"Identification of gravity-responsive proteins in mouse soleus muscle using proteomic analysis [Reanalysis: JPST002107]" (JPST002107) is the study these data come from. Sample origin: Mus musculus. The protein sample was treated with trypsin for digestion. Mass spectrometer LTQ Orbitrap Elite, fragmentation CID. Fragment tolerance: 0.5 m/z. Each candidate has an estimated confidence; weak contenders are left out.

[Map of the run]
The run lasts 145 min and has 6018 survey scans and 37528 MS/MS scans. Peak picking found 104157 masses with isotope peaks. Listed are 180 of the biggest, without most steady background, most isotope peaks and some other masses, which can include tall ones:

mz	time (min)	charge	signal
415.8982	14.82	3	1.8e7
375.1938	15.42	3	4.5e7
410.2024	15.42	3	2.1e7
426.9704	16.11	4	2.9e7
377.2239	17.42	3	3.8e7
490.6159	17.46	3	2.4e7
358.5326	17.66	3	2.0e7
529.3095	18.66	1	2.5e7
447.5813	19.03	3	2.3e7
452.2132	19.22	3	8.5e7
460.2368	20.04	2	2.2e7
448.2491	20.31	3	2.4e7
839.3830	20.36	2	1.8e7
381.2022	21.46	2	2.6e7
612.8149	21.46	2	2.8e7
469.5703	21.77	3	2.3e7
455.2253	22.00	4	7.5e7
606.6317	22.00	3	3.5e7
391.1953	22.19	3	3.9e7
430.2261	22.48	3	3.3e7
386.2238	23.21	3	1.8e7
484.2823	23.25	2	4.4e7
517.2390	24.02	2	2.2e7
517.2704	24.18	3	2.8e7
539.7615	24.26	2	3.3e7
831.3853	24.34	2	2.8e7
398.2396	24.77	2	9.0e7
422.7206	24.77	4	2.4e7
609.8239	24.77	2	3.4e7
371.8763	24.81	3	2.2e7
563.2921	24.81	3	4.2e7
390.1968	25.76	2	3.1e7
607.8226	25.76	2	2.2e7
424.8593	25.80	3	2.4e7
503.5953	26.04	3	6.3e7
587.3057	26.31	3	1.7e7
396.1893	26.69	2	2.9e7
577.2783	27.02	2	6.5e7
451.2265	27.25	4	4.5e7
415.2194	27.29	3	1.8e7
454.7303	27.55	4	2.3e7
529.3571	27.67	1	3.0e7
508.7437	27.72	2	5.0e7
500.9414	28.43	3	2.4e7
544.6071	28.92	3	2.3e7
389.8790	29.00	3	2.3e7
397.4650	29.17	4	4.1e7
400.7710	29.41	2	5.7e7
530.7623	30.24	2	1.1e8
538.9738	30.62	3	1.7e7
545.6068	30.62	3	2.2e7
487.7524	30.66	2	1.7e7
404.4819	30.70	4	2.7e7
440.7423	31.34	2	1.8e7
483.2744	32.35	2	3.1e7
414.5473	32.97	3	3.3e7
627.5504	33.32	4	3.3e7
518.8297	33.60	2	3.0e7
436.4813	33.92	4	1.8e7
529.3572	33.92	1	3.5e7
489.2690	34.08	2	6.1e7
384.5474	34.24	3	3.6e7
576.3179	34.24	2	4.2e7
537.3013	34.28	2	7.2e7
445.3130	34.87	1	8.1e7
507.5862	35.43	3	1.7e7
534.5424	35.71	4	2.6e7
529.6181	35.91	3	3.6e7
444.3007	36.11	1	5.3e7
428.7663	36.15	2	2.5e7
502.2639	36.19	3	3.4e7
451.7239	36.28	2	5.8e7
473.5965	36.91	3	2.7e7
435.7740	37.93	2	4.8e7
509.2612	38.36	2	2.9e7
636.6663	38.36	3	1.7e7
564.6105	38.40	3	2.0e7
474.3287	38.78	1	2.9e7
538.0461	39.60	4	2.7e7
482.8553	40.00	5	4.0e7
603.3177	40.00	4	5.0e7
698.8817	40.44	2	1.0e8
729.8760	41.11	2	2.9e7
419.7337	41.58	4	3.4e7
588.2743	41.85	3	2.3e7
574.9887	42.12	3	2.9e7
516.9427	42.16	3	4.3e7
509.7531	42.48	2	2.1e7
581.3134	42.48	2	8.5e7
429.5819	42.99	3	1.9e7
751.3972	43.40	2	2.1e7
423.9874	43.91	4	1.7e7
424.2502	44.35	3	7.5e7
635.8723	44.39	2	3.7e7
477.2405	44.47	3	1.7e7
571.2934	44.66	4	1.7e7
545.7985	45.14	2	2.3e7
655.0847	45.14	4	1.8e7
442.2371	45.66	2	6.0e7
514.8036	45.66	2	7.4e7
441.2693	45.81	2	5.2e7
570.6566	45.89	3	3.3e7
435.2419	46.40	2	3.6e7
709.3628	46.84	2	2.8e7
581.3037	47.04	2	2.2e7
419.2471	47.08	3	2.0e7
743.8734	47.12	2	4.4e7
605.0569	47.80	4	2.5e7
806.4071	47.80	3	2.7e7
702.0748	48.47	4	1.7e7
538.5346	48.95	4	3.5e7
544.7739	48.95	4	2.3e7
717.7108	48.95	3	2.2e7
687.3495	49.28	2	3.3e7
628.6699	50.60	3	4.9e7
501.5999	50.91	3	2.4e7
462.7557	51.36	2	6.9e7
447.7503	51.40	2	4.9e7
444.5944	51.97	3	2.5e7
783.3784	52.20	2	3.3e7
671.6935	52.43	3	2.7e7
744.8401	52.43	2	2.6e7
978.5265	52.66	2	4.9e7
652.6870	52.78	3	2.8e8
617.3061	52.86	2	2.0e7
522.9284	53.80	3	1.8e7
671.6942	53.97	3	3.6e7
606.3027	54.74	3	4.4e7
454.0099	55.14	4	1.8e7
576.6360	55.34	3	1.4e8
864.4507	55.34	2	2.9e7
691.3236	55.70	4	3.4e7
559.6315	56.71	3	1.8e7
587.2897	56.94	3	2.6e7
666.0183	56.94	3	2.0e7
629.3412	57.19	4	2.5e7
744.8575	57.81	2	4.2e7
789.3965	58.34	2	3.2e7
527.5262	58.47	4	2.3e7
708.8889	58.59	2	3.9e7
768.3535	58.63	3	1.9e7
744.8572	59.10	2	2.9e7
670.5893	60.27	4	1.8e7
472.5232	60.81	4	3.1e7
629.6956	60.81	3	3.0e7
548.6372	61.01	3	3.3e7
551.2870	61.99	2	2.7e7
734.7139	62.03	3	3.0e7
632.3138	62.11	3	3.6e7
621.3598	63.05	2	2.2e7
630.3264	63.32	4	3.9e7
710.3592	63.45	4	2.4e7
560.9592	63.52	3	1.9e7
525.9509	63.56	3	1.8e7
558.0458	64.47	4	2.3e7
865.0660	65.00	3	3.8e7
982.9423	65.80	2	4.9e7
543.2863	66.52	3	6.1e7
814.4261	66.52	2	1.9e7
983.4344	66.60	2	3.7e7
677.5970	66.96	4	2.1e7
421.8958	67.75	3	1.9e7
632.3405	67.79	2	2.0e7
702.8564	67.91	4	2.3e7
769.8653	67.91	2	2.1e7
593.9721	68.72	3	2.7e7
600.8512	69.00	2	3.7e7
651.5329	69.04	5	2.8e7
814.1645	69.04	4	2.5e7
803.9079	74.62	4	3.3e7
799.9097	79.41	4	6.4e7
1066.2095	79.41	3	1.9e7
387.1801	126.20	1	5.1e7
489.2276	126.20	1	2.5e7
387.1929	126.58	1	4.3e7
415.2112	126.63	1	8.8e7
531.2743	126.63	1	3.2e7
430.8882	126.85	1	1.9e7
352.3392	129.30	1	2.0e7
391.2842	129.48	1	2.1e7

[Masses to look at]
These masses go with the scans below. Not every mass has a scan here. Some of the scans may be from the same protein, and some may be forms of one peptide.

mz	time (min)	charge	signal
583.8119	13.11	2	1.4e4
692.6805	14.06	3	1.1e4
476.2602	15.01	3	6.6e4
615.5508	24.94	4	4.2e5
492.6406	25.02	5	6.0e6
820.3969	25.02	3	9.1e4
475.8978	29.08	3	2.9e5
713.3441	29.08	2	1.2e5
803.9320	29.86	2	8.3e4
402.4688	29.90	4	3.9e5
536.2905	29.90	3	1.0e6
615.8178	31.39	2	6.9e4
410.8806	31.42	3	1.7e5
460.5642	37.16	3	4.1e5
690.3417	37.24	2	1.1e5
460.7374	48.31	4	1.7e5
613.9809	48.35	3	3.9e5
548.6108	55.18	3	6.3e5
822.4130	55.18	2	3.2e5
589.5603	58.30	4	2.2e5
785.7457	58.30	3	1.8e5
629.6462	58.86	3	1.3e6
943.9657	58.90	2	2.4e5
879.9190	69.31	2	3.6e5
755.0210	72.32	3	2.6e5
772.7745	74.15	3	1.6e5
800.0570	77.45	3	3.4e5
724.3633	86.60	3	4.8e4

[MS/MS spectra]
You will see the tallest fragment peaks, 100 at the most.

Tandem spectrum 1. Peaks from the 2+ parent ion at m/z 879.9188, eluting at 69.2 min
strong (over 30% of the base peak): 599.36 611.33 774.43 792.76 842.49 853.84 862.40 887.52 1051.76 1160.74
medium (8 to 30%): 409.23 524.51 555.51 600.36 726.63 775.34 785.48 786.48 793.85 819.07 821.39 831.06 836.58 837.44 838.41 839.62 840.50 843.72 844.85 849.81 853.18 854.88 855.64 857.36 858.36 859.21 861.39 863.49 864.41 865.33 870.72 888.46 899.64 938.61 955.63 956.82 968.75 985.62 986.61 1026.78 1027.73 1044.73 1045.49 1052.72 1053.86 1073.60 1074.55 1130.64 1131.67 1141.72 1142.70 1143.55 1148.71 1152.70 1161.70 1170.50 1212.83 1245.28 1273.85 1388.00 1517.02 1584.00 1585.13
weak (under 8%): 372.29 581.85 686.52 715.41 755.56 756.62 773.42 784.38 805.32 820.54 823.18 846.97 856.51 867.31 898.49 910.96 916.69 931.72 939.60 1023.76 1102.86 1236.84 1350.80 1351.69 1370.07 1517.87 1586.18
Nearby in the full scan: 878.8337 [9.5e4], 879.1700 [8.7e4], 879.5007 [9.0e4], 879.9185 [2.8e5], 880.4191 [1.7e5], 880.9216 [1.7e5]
Candidate: NQENISSVLYSDSFR
Conf.: secure
Could also be: n/a
Explained peaks: b_3 at 372.29 | y_3 at 409.23 | b_5 at 599.36 | b_5 isotope at 600.36 | y_5 at 611.33 | b_6 at 686.52 | b_7-H2O at 755.56 | b_7 at 773.42 | y_6 at 774.43 | y_6 isotope at 775.34 | y_14^2 at 823.18 | y_7 at 887.52 | y_7 isotope at 888.46 | b_9 at 985.62 | y_8 at 986.61 | y_9 at 1073.60 | y_9 isotope at 1074.55 | b_10-H2O at 1130.64 | b_10-NH3 at 1131.67 | b_10 at 1148.71 | y_10 at 1160.74 | y_10 isotope at 1161.70 | y_11 at 1273.85 | b_12 at 1350.80 | b_12 isotope at 1351.69

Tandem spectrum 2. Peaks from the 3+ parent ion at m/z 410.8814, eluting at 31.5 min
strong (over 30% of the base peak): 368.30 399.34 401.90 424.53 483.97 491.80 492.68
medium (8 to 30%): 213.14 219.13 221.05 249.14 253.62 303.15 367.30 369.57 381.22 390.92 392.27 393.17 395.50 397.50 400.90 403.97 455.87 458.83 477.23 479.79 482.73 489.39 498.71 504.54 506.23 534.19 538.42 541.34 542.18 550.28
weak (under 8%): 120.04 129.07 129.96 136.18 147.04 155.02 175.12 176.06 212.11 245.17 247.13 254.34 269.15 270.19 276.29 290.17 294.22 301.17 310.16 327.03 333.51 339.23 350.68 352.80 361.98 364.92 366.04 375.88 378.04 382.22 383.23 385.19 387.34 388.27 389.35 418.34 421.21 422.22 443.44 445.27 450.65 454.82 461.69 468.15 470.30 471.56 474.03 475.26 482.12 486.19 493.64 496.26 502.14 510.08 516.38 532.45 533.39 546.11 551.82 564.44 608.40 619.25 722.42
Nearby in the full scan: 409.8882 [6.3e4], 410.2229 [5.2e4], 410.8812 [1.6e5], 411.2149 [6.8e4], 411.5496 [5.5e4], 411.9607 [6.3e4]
Candidate: [Gln->pyro-Glu]-QHPSTFQFKK
Conf.: probable
Could also be: n/a
Explained peaks: immonium F at 120.04 | y_1 at 147.04 | a_2 at 221.05 | b_2 at 249.14 | y_3 at 422.22 | y_8^2 at 491.80 | b_5 at 534.19 | y_4 at 550.28

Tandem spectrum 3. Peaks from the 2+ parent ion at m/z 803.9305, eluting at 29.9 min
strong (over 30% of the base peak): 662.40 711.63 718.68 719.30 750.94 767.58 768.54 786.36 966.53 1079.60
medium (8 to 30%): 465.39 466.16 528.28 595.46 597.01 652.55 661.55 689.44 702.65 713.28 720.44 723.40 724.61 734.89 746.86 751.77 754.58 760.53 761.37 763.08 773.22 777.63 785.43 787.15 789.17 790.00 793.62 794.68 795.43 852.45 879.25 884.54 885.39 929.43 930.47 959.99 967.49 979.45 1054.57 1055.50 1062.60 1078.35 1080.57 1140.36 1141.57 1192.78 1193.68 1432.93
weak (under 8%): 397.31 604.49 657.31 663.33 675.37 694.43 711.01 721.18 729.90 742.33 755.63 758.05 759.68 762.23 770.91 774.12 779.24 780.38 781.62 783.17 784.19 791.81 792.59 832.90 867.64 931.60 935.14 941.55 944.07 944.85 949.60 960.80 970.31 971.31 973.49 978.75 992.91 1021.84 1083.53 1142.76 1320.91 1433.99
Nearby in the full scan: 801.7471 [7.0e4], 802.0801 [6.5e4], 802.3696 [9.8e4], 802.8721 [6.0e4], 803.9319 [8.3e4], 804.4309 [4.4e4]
Candidate: NATQILNEKEYKR
Conf.: secure
Could also be: n/a
Explained peaks: b_4-H2O at 397.31 | y_3 at 466.16 | b_5 at 528.28 | y_4 at 595.46 | y_9^2 at 597.01 | y_11^2 at 711.63 | y_5 at 723.40 | y_6 at 852.45 | b_8 at 884.54 | y_7 at 966.53 | y_7 isotope at 967.49 | y_8-NH3 at 1062.60 | y_8 at 1079.60 | y_8 isotope at 1080.57 | y_9 at 1192.78 | y_9 isotope at 1193.68

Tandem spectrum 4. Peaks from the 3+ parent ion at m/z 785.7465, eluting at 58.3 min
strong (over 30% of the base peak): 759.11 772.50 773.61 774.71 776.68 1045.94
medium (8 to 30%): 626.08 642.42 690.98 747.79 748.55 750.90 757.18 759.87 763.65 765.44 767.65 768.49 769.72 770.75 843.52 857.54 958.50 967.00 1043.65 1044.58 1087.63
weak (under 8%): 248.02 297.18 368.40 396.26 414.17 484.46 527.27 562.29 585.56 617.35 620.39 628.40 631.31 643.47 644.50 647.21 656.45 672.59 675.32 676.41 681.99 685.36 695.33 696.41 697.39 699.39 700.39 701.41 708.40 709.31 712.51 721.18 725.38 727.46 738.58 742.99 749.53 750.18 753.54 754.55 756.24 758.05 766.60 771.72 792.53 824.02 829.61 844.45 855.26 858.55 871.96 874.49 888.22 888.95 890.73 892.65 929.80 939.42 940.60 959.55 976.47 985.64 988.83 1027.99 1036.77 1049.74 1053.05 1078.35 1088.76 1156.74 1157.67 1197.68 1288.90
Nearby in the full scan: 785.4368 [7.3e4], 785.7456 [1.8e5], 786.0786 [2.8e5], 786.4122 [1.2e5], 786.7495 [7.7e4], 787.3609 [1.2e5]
Candidate: QHPDTLKFTSIEDAPITVQSK
Conf.: secure
Could also be: n/a
Explained peaks: b_11-H2O^2 at 626.08 | y_12^2 at 644.50 | b_13-H2O^2 at 747.79 | b_13^2 at 757.18 | y_14^2 at 768.49 | y_7 at 772.50 | y_8 at 843.52 | y_8 isotope at 844.45 | y_9 at 958.50 | y_9 isotope at 959.55 | y_19^2 at 1045.94 | y_10 at 1087.63 | y_10 isotope at 1088.76

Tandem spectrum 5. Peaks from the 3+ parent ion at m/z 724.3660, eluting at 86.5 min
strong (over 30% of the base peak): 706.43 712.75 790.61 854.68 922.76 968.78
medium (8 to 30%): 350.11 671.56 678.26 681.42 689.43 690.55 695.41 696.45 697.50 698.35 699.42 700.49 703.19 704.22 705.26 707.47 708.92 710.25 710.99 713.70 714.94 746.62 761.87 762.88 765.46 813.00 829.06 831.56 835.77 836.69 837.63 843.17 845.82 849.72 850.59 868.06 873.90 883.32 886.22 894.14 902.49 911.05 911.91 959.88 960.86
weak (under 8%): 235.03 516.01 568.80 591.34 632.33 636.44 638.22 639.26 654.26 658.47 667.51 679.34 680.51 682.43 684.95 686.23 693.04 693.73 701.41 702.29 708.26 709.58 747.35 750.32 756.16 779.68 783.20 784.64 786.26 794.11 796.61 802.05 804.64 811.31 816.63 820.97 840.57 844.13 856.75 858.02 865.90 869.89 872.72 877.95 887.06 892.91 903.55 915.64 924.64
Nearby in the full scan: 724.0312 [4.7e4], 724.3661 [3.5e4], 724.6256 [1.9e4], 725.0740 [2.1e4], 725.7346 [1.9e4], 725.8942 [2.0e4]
Candidate: AYDLQSDAIYKADLEWLR selected as M+1
Conf.: secure
Could also be: n/a
Explained peaks: b_2 at 235.03 | b_3 at 350.11 | b_5 at 591.34 | b_6 at 678.26 | y_11^2 at 689.43 | y_5-NH3 at 699.42 | y_5-NH3 isotope at 700.49 | y_13^2 at 790.61 | y_6 at 831.56 | y_14^2 at 854.68 | y_7 at 902.49 | y_7 isotope at 903.55 | y_15^2 at 911.05 | y_16^2 at 968.78

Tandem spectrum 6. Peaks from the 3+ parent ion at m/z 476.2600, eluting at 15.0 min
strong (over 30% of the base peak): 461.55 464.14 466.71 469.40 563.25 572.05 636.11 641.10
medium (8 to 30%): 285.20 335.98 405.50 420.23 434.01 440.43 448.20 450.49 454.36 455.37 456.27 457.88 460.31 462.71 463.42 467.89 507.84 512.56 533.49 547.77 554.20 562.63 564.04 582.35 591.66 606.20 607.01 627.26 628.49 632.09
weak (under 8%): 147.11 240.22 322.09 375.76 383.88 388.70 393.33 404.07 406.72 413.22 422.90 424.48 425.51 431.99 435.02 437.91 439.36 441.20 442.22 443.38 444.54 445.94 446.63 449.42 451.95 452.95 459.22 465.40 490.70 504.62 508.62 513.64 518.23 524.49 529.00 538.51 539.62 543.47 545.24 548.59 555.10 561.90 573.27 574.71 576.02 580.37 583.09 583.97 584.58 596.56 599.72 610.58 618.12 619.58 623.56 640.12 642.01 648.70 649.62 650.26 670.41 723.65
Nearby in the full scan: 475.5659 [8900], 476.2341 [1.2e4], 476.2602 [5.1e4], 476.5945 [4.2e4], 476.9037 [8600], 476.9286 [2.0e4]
Candidate: [Carbamidomethyl]-VKQTQDHISSVK
Conf.: uncertain
Could also be: VK[Carbamidomethyl]QTQDHISSVK [outside chance]
Same sequence; the site is what is uncertain.
Explained peaks (top candidate): y_1 at 147.11 | b_2 at 285.20 | y_6^2 at 335.98 | b_3 at 413.22 | y_4 at 420.23 | b_7^2 or y_8-H2O^2 at 448.20 | y_9^2 at 507.84 | y_5 at 533.49 | b_9^2 at 547.77 | y_10^2 at 572.05 | b_10-H2O^2 at 582.35 | b_10^2 at 591.66 | y_11^2 at 636.11 | b_11^2 at 641.10 | y_6 at 670.41

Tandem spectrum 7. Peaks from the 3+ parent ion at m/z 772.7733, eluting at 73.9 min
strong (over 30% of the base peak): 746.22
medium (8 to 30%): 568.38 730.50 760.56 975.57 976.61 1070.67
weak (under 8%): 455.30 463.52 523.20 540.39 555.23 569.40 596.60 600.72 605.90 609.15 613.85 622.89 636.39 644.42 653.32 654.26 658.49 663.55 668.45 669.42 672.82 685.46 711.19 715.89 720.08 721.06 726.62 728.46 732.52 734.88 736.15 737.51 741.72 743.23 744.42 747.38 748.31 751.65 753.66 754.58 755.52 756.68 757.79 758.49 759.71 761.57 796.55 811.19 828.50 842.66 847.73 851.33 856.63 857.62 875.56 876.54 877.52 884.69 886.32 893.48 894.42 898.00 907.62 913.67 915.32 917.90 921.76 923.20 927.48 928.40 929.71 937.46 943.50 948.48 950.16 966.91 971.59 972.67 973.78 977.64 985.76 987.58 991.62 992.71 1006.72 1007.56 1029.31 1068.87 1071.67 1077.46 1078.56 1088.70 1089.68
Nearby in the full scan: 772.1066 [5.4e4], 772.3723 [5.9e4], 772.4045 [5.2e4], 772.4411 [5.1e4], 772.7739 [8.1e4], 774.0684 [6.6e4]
Candidate: TRPEALKFTSIVDTPEVVLAK selected as M+2
Conf.: secure
Could also be: n/a
Explained peaks: y_6 at 658.49 | b_6 at 668.45 | b_6 isotope at 669.42 | b_7 at 796.55 | y_8 at 856.63 | y_8 isotope at 857.62 | y_9 at 971.59 | y_9 isotope at 972.67 | y_10 at 1070.67 | y_10 isotope at 1071.67

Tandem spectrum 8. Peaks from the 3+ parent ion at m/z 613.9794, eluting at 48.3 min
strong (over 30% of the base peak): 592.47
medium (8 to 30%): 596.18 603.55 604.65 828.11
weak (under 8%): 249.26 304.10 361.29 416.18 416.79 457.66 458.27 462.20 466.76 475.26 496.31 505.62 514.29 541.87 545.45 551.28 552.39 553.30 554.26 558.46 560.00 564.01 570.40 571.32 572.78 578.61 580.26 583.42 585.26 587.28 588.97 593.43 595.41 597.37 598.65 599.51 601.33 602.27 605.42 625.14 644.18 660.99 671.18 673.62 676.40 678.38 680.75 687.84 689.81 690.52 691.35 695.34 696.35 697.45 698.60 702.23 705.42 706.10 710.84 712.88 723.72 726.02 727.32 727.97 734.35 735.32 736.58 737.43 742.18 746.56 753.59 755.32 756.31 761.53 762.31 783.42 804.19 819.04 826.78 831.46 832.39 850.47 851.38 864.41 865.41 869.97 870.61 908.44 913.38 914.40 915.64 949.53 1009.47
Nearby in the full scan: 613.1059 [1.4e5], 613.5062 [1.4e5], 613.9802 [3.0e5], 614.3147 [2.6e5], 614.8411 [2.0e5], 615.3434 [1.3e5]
Candidate: GKYIFSPDTPYISHSK
Conf.: secure
Could also be: n/a
Explained peaks: y_8^2 at 466.76 | y_5 at 571.32 | y_10^2 at 572.78 | b_5-NH3 at 592.47 | b_5-NH3 isotope at 593.43 | y_12^2 at 689.81 | y_6 at 734.35 | y_6 isotope at 735.32 | y_13^2 at 746.56 | y_14^2 at 828.11 | y_7 at 831.46 | y_7 isotope at 832.39 | b_8 at 908.44 | b_9 at 1009.47

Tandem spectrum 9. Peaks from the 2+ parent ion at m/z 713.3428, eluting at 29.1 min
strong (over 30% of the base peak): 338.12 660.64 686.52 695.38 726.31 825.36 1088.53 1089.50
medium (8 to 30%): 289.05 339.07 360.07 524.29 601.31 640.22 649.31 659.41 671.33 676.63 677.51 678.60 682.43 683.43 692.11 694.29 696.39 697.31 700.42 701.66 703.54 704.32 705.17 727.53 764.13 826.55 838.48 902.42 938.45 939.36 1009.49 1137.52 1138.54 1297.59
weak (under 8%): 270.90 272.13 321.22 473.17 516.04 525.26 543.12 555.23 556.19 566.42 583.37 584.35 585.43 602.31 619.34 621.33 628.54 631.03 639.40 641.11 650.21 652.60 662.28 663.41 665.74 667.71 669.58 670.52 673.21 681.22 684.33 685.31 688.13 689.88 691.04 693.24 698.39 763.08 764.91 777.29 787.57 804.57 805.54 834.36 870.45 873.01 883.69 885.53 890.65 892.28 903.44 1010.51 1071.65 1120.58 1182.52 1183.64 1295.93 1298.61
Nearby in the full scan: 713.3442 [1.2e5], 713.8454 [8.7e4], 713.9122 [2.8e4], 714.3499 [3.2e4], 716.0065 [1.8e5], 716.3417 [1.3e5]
Candidate: KC[Carbamidomethyl]QALVSDADYR
Conf.: secure
Could also be: n/a
Explained peaks: b_2 at 289.05 | y_2-NH3 at 321.22 | y_2 at 338.12 | y_4 at 524.29 | y_4 isotope at 525.26 | b_5-H2O at 583.37 | b_5-NH3 at 584.35 | b_5 at 601.31 | b_5 isotope at 602.31 | y_5-H2O at 621.33 | y_5 at 639.40 | y_11^2 at 649.31 | b_6-H2O at 682.43 | b_6-NH3 at 683.43 | b_6 at 700.42 | y_6 at 726.31 | y_7 at 825.36 | y_7 isotope at 826.55 | b_8 at 902.42 | b_8 isotope at 903.44 | y_8 at 938.45 | y_8 isotope at 939.36 | y_9 at 1009.49 | y_9 isotope at 1010.51 | b_10 at 1088.53 | b_10 isotope at 1089.50 | y_10-NH3 at 1120.58 | y_10 at 1137.52 | y_10 isotope at 1138.54 | y_11 at 1297.59 | y_11 isotope at 1298.61

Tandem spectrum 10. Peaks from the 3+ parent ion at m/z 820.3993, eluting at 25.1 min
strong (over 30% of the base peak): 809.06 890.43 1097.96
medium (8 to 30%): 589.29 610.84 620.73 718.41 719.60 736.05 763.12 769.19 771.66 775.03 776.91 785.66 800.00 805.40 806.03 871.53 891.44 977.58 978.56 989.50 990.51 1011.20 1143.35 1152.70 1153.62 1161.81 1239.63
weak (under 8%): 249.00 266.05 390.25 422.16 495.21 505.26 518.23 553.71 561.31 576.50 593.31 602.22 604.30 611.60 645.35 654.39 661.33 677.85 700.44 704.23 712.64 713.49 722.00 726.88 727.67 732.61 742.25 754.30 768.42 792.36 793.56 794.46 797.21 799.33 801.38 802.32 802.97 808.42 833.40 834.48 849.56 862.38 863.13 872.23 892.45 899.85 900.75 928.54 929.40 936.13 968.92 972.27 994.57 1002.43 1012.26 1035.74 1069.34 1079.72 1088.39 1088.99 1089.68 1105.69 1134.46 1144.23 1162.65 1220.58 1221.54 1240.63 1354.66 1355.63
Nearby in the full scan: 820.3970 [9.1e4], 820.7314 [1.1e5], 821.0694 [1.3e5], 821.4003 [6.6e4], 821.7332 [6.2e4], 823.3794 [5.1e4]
Candidate: [Carbamyl]-EDTGFVKAMEFGDVLRSVC[Carbamidomethyl]QK
Conf.: probable
Could also be: n/a
Explained peaks: b_5 at 593.31 | b_13^2 at 736.05 | y_20^3 at 763.12 | b_20^3 at 771.66 | b_14^2 at 785.66 | y_7 at 890.43 | y_8 at 989.50 | y_8 isotope at 990.51

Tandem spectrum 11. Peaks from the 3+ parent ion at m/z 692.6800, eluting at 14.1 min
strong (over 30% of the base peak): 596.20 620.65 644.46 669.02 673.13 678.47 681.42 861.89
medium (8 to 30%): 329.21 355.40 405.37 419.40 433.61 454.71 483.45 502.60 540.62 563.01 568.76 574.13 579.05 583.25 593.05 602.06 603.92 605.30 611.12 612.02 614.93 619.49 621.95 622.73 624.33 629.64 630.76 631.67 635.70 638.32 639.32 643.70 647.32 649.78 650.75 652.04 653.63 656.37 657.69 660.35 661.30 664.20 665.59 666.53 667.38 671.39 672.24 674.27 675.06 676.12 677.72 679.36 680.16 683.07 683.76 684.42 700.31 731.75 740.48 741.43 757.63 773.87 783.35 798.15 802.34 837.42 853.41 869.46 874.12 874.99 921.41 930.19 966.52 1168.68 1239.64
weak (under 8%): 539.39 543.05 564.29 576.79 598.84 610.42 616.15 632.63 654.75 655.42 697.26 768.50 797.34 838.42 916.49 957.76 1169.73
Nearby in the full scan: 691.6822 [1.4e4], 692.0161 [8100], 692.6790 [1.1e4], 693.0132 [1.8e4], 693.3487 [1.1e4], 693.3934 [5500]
Candidate: [Carbamyl]-ERPHHHAGNQTTALQHAK
Conf.: favoured
Could also be: n/a
Explained peaks: b_2 at 329.21 | y_3 at 355.40 | b_6^2 at 419.40 | y_4 or b_8^2 at 483.45 | y_5 at 596.20 | y_12^2 or b_16^3 at 620.65 | b_17^3 at 644.46 | b_5 at 700.31 | y_14^2 at 757.63 | y_7 at 768.50 | b_14^2 at 797.34 | b_6 at 837.42 | b_15^2 at 861.89 | y_8 at 869.46 | b_16^2 at 930.19 | y_11 at 1168.68 | y_11 isotope at 1169.73 | y_12 at 1239.64

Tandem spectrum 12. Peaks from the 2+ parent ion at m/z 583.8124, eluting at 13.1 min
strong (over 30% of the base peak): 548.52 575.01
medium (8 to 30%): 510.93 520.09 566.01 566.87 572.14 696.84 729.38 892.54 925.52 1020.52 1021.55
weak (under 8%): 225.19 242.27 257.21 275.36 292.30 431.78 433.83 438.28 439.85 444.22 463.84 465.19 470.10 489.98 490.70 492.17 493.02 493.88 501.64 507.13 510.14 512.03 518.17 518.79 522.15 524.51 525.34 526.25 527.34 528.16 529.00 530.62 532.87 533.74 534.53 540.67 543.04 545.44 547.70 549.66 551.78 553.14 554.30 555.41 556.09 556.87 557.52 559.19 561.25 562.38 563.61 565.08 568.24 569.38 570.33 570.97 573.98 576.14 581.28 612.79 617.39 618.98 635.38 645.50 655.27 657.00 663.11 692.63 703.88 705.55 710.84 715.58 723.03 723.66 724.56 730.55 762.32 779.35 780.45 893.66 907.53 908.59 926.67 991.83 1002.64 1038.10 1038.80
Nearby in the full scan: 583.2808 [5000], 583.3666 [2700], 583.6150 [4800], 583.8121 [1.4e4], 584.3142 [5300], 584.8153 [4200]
Candidate: IQSDREYKK
Conf.: uncertain
Could also be: LQSDREYKK [uncertain]
These differ only by I and L, which have the same mass.
Explained peaks (top candidate): b_2 at 242.27 | y_2-H2O at 257.21 | y_3 at 438.28 | b_4 at 444.22 | b_8^2 at 510.93 | y_8^2 at 527.34 | prec-H2O^2 at 575.01 | b_6 at 729.38 | b_6 isotope at 730.55 | b_7 at 892.54 | b_7 isotope at 893.66 | y_7-H2O at 907.53 | y_7 at 925.52 | y_7 isotope at 926.67 | b_8 at 1020.52 | b_8 isotope at 1021.55

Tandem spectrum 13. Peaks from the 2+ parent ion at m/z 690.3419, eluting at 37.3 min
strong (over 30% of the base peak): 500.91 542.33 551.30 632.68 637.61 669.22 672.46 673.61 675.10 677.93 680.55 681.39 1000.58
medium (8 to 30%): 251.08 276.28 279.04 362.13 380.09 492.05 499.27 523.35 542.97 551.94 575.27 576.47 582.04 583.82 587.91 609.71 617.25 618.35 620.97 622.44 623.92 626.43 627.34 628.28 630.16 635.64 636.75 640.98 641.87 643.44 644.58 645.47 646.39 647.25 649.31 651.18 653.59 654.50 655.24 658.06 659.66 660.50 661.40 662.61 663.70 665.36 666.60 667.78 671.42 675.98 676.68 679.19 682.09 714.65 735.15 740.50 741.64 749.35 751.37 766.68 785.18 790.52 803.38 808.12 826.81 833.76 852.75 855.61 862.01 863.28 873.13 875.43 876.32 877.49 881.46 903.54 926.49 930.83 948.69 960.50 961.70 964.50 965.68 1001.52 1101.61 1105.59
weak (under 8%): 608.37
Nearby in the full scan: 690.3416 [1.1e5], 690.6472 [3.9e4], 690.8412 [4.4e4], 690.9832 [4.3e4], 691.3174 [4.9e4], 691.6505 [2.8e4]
Candidate: FMTPYIQHSQK
Conf.: secure
Could also be: n/a
Explained peaks: a_2 at 251.08 | b_2 at 279.04 | y_3 or b_3-H2O at 362.13 | b_3 at 380.09 | y_4 at 499.27 | y_8^2 at 500.91 | y_9^2 at 551.30 | y_5 at 627.34 | prec-H2O^2 at 681.39 | y_6 at 740.50 | y_6 isotope at 741.64 | b_7 at 881.46 | y_7 at 903.54 | y_8 at 1000.58 | y_8 isotope at 1001.52 | y_9 at 1101.61 | b_9 at 1105.59

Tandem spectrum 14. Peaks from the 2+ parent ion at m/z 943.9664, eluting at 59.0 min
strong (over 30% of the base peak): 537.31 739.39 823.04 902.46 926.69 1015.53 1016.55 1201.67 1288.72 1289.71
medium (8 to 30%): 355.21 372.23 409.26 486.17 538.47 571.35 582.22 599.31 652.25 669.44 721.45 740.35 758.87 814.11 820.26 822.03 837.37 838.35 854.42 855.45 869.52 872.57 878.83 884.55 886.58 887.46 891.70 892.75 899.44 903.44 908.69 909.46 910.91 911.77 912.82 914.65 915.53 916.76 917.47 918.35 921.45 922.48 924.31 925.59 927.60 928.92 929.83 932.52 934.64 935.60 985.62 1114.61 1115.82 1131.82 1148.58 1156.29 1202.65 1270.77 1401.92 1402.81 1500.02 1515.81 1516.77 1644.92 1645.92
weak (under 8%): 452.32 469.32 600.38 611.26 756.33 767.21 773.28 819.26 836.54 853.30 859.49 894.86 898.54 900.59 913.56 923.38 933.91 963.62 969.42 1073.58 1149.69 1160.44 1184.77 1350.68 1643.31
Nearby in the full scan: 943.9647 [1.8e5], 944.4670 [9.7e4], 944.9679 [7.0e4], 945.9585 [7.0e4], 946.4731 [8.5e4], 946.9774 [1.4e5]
Compared with scan 1, the neutral mass is about 128.10 Da heavier. Shared peaks include that scan's b_3, b_5, b_7, b_9, b_10 and b_12. Moved by the same mass: that scan's y_3 to 537.31 (y_4 here), y_5 to 739.39 (y_6 here), y_6 to 902.46 (y_7 here), y_7 to 1015.53 (y_8 here), y_8 to 1114.61 (y_9 here).
Candidate: NQENISSVLYSDSFRK
Conf.: secure
Could also be: n/a
Explained peaks: b_3-NH3 at 355.21 | b_3 at 372.23 | b_4-NH3 at 469.32 | b_4 at 486.17 | y_4 at 537.31 | y_4 isotope at 538.47 | a_5 at 571.35 | b_5-NH3 at 582.22 | b_5 at 599.31 | b_5 isotope at 600.38 | y_5 at 652.25 | y_6 at 739.39 | y_6 isotope at 740.35 | b_7-NH3 at 756.33 | b_7 at 773.28 | y_14^2 at 823.04 | b_8-H2O at 854.42 | b_8 at 872.57 | y_7 at 902.46 | y_7 isotope at 903.44 | b_9 at 985.62 | y_8 at 1015.53 | y_8 isotope at 1016.55 | y_9 at 1114.61 | b_10 at 1148.58 | b_10 isotope at 1149.69 | y_10 at 1201.67 | y_10 isotope at 1202.65 | y_11 at 1288.72 | y_11 isotope at 1289.71 | b_12 at 1350.68 | y_13 at 1515.81 | y_13 isotope at 1516.77 | y_14 at 1644.92 | y_14 isotope at 1645.92

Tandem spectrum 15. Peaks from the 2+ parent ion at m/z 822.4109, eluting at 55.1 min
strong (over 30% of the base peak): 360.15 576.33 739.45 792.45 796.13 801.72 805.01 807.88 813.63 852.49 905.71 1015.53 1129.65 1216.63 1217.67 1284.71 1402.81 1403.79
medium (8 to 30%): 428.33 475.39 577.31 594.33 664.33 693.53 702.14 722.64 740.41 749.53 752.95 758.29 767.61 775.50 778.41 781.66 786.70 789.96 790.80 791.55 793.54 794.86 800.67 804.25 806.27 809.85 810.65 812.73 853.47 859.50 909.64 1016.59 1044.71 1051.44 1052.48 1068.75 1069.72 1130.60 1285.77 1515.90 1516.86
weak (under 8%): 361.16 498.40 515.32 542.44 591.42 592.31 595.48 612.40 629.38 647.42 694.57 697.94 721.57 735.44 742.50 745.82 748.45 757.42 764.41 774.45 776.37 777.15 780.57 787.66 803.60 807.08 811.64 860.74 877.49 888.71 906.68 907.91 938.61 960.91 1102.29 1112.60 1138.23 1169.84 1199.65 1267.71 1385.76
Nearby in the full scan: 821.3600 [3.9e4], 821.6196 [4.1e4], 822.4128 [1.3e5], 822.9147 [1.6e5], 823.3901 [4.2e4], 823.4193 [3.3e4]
Candidate: KLWSNYLYTDNAR
Conf.: secure
Could also be: n/a
Explained peaks: y_3 at 360.15 | y_3 isotope at 361.16 | b_3 at 428.33 | y_4 at 475.39 | b_4-NH3 at 498.40 | b_4 at 515.32 | y_5 at 576.33 | y_5 isotope at 577.31 | b_5-NH3 at 612.40 | b_5 at 629.38 | y_11^2 at 702.14 | y_6 at 739.45 | y_6 isotope at 740.41 | b_6-H2O at 774.45 | b_6-NH3 at 775.50 | b_6-NH3 isotope at 776.37 | b_6 at 792.45 | b_6 isotope at 793.54 | prec-H2O^2 at 813.63 | y_7 at 852.49 | y_7 isotope at 853.47 | b_7 at 905.71 | b_7 isotope at 906.68 | y_8 at 1015.53 | y_8 isotope at 1016.59 | b_8 at 1068.75 | b_8 isotope at 1069.72 | y_9-NH3 at 1112.60 | y_9 at 1129.65 | y_9 isotope at 1130.60 | y_10-NH3 at 1199.65 | y_10 at 1216.63 | y_10 isotope at 1217.67 | b_10-NH3 at 1267.71 | b_10 at 1284.71 | b_10 isotope at 1285.77 | y_11-NH3 at 1385.76 | y_11 at 1402.81 | y_11 isotope at 1403.79 | y_12 at 1515.90 | y_12 isotope at 1516.86

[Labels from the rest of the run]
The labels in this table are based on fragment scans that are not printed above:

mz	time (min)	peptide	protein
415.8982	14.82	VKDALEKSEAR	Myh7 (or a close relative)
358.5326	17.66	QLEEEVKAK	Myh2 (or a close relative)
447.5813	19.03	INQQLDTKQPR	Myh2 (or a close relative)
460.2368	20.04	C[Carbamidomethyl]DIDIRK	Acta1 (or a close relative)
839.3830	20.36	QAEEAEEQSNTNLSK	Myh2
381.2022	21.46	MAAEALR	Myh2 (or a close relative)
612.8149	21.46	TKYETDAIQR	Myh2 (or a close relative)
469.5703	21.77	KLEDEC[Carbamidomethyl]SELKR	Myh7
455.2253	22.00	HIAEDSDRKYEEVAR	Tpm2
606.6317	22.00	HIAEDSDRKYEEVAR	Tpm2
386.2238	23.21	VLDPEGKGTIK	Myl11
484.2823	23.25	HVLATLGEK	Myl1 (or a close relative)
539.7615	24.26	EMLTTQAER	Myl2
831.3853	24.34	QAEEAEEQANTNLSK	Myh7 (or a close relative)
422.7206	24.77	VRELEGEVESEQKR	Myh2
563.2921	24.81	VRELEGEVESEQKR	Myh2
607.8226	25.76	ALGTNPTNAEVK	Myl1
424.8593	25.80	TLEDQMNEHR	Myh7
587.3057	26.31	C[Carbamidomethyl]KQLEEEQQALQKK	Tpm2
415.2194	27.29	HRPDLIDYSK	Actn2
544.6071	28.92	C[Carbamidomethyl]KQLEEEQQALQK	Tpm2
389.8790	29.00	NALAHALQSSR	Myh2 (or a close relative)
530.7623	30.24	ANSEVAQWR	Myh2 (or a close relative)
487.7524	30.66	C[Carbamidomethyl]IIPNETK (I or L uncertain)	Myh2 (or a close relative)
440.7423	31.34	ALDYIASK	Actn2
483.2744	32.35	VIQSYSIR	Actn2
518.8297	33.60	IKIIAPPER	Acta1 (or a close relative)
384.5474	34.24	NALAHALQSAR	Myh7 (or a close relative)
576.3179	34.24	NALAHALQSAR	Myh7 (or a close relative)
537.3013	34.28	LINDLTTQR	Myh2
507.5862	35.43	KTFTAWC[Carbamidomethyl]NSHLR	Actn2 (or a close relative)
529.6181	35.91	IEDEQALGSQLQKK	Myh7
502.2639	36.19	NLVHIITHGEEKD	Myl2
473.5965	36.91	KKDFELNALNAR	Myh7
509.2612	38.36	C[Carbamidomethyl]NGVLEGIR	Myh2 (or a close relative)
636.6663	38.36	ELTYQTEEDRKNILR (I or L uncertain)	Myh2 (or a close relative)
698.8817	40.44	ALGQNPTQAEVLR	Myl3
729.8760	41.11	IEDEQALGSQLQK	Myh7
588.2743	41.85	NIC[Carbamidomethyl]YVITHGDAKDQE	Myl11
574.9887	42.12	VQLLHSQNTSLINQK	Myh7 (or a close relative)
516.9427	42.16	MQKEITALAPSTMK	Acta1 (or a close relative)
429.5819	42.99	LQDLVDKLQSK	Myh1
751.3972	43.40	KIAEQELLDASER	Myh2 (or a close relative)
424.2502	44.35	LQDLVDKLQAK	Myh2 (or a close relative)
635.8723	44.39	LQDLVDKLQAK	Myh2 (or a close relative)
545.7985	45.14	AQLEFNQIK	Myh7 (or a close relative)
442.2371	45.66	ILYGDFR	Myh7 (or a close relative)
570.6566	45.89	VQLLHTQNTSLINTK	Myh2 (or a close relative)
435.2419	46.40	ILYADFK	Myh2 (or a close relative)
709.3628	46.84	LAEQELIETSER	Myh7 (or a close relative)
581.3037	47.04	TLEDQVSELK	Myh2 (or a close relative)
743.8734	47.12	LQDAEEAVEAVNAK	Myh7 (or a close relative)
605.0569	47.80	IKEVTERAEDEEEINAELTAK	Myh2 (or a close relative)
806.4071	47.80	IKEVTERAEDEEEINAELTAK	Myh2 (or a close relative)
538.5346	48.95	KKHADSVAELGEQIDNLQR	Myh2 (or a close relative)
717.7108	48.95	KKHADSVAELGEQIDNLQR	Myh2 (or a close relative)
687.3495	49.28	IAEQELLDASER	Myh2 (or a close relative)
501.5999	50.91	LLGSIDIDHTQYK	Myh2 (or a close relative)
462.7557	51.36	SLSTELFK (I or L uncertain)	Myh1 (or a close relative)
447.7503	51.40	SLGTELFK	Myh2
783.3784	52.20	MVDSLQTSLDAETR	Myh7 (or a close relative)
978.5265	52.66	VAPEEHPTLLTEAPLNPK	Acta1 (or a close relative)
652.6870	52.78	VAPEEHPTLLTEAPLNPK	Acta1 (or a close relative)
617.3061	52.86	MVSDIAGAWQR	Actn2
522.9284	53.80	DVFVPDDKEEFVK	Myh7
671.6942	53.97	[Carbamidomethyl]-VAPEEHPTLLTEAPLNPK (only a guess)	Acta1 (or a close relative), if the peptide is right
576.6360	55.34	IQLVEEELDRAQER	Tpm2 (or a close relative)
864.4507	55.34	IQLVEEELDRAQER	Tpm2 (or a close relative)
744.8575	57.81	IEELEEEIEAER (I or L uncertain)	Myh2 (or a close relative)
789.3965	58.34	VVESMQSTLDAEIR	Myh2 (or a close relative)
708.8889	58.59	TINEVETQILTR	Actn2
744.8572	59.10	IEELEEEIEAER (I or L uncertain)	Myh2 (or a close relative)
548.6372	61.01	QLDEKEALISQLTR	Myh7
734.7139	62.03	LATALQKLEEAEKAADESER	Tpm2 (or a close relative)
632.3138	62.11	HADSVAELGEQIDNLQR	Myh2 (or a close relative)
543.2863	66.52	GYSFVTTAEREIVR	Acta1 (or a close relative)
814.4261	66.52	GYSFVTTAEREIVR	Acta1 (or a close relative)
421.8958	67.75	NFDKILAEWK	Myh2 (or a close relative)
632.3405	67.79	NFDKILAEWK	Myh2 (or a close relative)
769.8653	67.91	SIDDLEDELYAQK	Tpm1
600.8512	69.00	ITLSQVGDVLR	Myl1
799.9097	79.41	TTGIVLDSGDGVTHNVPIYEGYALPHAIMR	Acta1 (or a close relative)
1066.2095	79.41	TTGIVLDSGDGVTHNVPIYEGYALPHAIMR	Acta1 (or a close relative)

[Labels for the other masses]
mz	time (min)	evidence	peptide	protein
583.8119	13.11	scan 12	IQSDREYKK (I or L uncertain)	Neb
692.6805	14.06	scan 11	[Carbamyl]-ERPHHHAGNQTTALQHAK (uncertain)	Neb, if the peptide is right
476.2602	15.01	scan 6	[Carbamidomethyl]-VKQTQDHISSVK (site uncertain)	Neb
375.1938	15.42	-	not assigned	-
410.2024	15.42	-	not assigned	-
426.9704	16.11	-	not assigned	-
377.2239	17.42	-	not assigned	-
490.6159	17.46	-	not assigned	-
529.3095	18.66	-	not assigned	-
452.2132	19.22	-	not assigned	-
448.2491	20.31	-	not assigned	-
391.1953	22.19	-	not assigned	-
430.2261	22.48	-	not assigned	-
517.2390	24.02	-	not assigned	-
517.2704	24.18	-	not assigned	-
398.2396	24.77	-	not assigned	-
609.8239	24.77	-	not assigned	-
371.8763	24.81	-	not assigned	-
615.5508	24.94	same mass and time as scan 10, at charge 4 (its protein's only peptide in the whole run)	[Carbamyl]-EDTGFVKAMEFGDVLRSVC[Carbamidomethyl]QK	Efcab6 (rests on one peptide)
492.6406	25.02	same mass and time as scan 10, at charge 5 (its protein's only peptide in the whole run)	[Carbamyl]-EDTGFVKAMEFGDVLRSVC[Carbamidomethyl]QK	Efcab6 (rests on one peptide)
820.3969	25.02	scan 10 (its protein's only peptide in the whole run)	[Carbamyl]-EDTGFVKAMEFGDVLRSVC[Carbamidomethyl]QK	Efcab6 (rests on one peptide)
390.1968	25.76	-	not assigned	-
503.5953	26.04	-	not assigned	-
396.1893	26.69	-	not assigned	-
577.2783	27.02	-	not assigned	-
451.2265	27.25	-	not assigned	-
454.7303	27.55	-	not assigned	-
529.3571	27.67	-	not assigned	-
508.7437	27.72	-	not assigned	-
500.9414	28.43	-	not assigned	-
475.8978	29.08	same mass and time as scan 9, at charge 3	KC[Carbamidomethyl]QALVSDADYR	Neb
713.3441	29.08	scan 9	KC[Carbamidomethyl]QALVSDADYR	Neb
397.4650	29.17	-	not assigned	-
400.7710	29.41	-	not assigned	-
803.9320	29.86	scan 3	NATQILNEKEYKR	Neb
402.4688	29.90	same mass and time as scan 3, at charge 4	NATQILNEKEYKR	Neb
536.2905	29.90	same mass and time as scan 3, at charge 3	NATQILNEKEYKR	Neb
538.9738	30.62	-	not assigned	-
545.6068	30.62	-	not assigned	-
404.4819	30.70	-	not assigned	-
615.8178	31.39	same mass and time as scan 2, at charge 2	[Gln->pyro-Glu]-QHPSTFQFKK	Neb
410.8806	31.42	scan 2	[Gln->pyro-Glu]-QHPSTFQFKK	Neb
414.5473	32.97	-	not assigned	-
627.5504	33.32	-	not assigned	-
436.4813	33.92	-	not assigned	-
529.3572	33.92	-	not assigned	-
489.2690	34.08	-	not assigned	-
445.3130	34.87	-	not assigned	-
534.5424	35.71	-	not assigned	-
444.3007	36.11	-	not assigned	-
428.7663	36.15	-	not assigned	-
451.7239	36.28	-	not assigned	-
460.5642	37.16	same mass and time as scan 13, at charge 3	FMTPYIQHSQK	Neb
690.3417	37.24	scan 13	FMTPYIQHSQK	Neb
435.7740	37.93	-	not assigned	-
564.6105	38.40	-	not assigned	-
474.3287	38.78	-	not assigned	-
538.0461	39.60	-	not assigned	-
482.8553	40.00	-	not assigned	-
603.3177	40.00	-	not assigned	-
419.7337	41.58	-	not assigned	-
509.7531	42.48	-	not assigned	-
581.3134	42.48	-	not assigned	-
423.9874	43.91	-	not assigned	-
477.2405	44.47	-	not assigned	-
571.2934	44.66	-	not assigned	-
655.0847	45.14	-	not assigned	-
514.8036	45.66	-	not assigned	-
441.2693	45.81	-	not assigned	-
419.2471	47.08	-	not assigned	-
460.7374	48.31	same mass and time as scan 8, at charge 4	GKYIFSPDTPYISHSK	Neb
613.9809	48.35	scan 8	GKYIFSPDTPYISHSK	Neb
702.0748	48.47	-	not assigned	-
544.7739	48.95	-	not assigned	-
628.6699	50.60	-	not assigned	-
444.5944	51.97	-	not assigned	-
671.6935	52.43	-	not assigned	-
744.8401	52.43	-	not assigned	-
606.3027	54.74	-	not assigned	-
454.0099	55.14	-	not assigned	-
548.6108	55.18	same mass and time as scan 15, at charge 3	KLWSNYLYTDNAR	Neb
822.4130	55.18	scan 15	KLWSNYLYTDNAR	Neb
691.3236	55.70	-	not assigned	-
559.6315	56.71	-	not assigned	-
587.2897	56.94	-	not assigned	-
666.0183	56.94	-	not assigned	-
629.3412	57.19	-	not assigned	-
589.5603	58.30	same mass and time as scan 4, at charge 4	QHPDTLKFTSIEDAPITVQSK	Neb
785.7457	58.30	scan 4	QHPDTLKFTSIEDAPITVQSK	Neb
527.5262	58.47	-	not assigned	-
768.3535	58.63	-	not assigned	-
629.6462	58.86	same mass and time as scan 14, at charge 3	NQENISSVLYSDSFRK	Neb
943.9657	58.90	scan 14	NQENISSVLYSDSFRK	Neb
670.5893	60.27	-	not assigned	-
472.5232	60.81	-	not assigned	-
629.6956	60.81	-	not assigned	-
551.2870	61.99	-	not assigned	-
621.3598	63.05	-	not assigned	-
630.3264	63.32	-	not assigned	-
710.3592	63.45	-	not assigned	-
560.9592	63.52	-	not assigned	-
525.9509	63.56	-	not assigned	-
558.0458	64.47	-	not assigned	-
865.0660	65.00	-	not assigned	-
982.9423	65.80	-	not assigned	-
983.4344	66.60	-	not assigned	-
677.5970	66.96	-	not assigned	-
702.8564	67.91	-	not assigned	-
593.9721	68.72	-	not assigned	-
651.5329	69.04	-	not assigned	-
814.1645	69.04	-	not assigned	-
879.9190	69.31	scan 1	NQENISSVLYSDSFR	Neb
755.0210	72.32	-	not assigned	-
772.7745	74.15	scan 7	TRPEALKFTSIVDTPEVVLAK selected as M+2	Neb
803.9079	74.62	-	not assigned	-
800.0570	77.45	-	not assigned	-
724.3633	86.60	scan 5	AYDLQSDAIYKADLEWLR selected as M+1	Neb
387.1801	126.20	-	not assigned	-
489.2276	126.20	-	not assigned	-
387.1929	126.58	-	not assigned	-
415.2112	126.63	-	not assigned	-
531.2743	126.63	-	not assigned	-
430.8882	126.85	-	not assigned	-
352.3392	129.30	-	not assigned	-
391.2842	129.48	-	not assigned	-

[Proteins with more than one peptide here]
- Scans 1, 2, 3, 4, 5, 6, 7, 8, 9, 12, 13, 14 and 15: 13 peptides of Nebulin (Neb, A0A571BF58). These scans cover residues 76-86, 981-1001, 1115-1123, 2201-2210, 2366-2377, 4145-4165, 4585-4602, 5157-5172, 5843-5855, 6760-6772, 6932-6943 and 7245-7260 of its 7523 residues. Scan 11 may belong here too.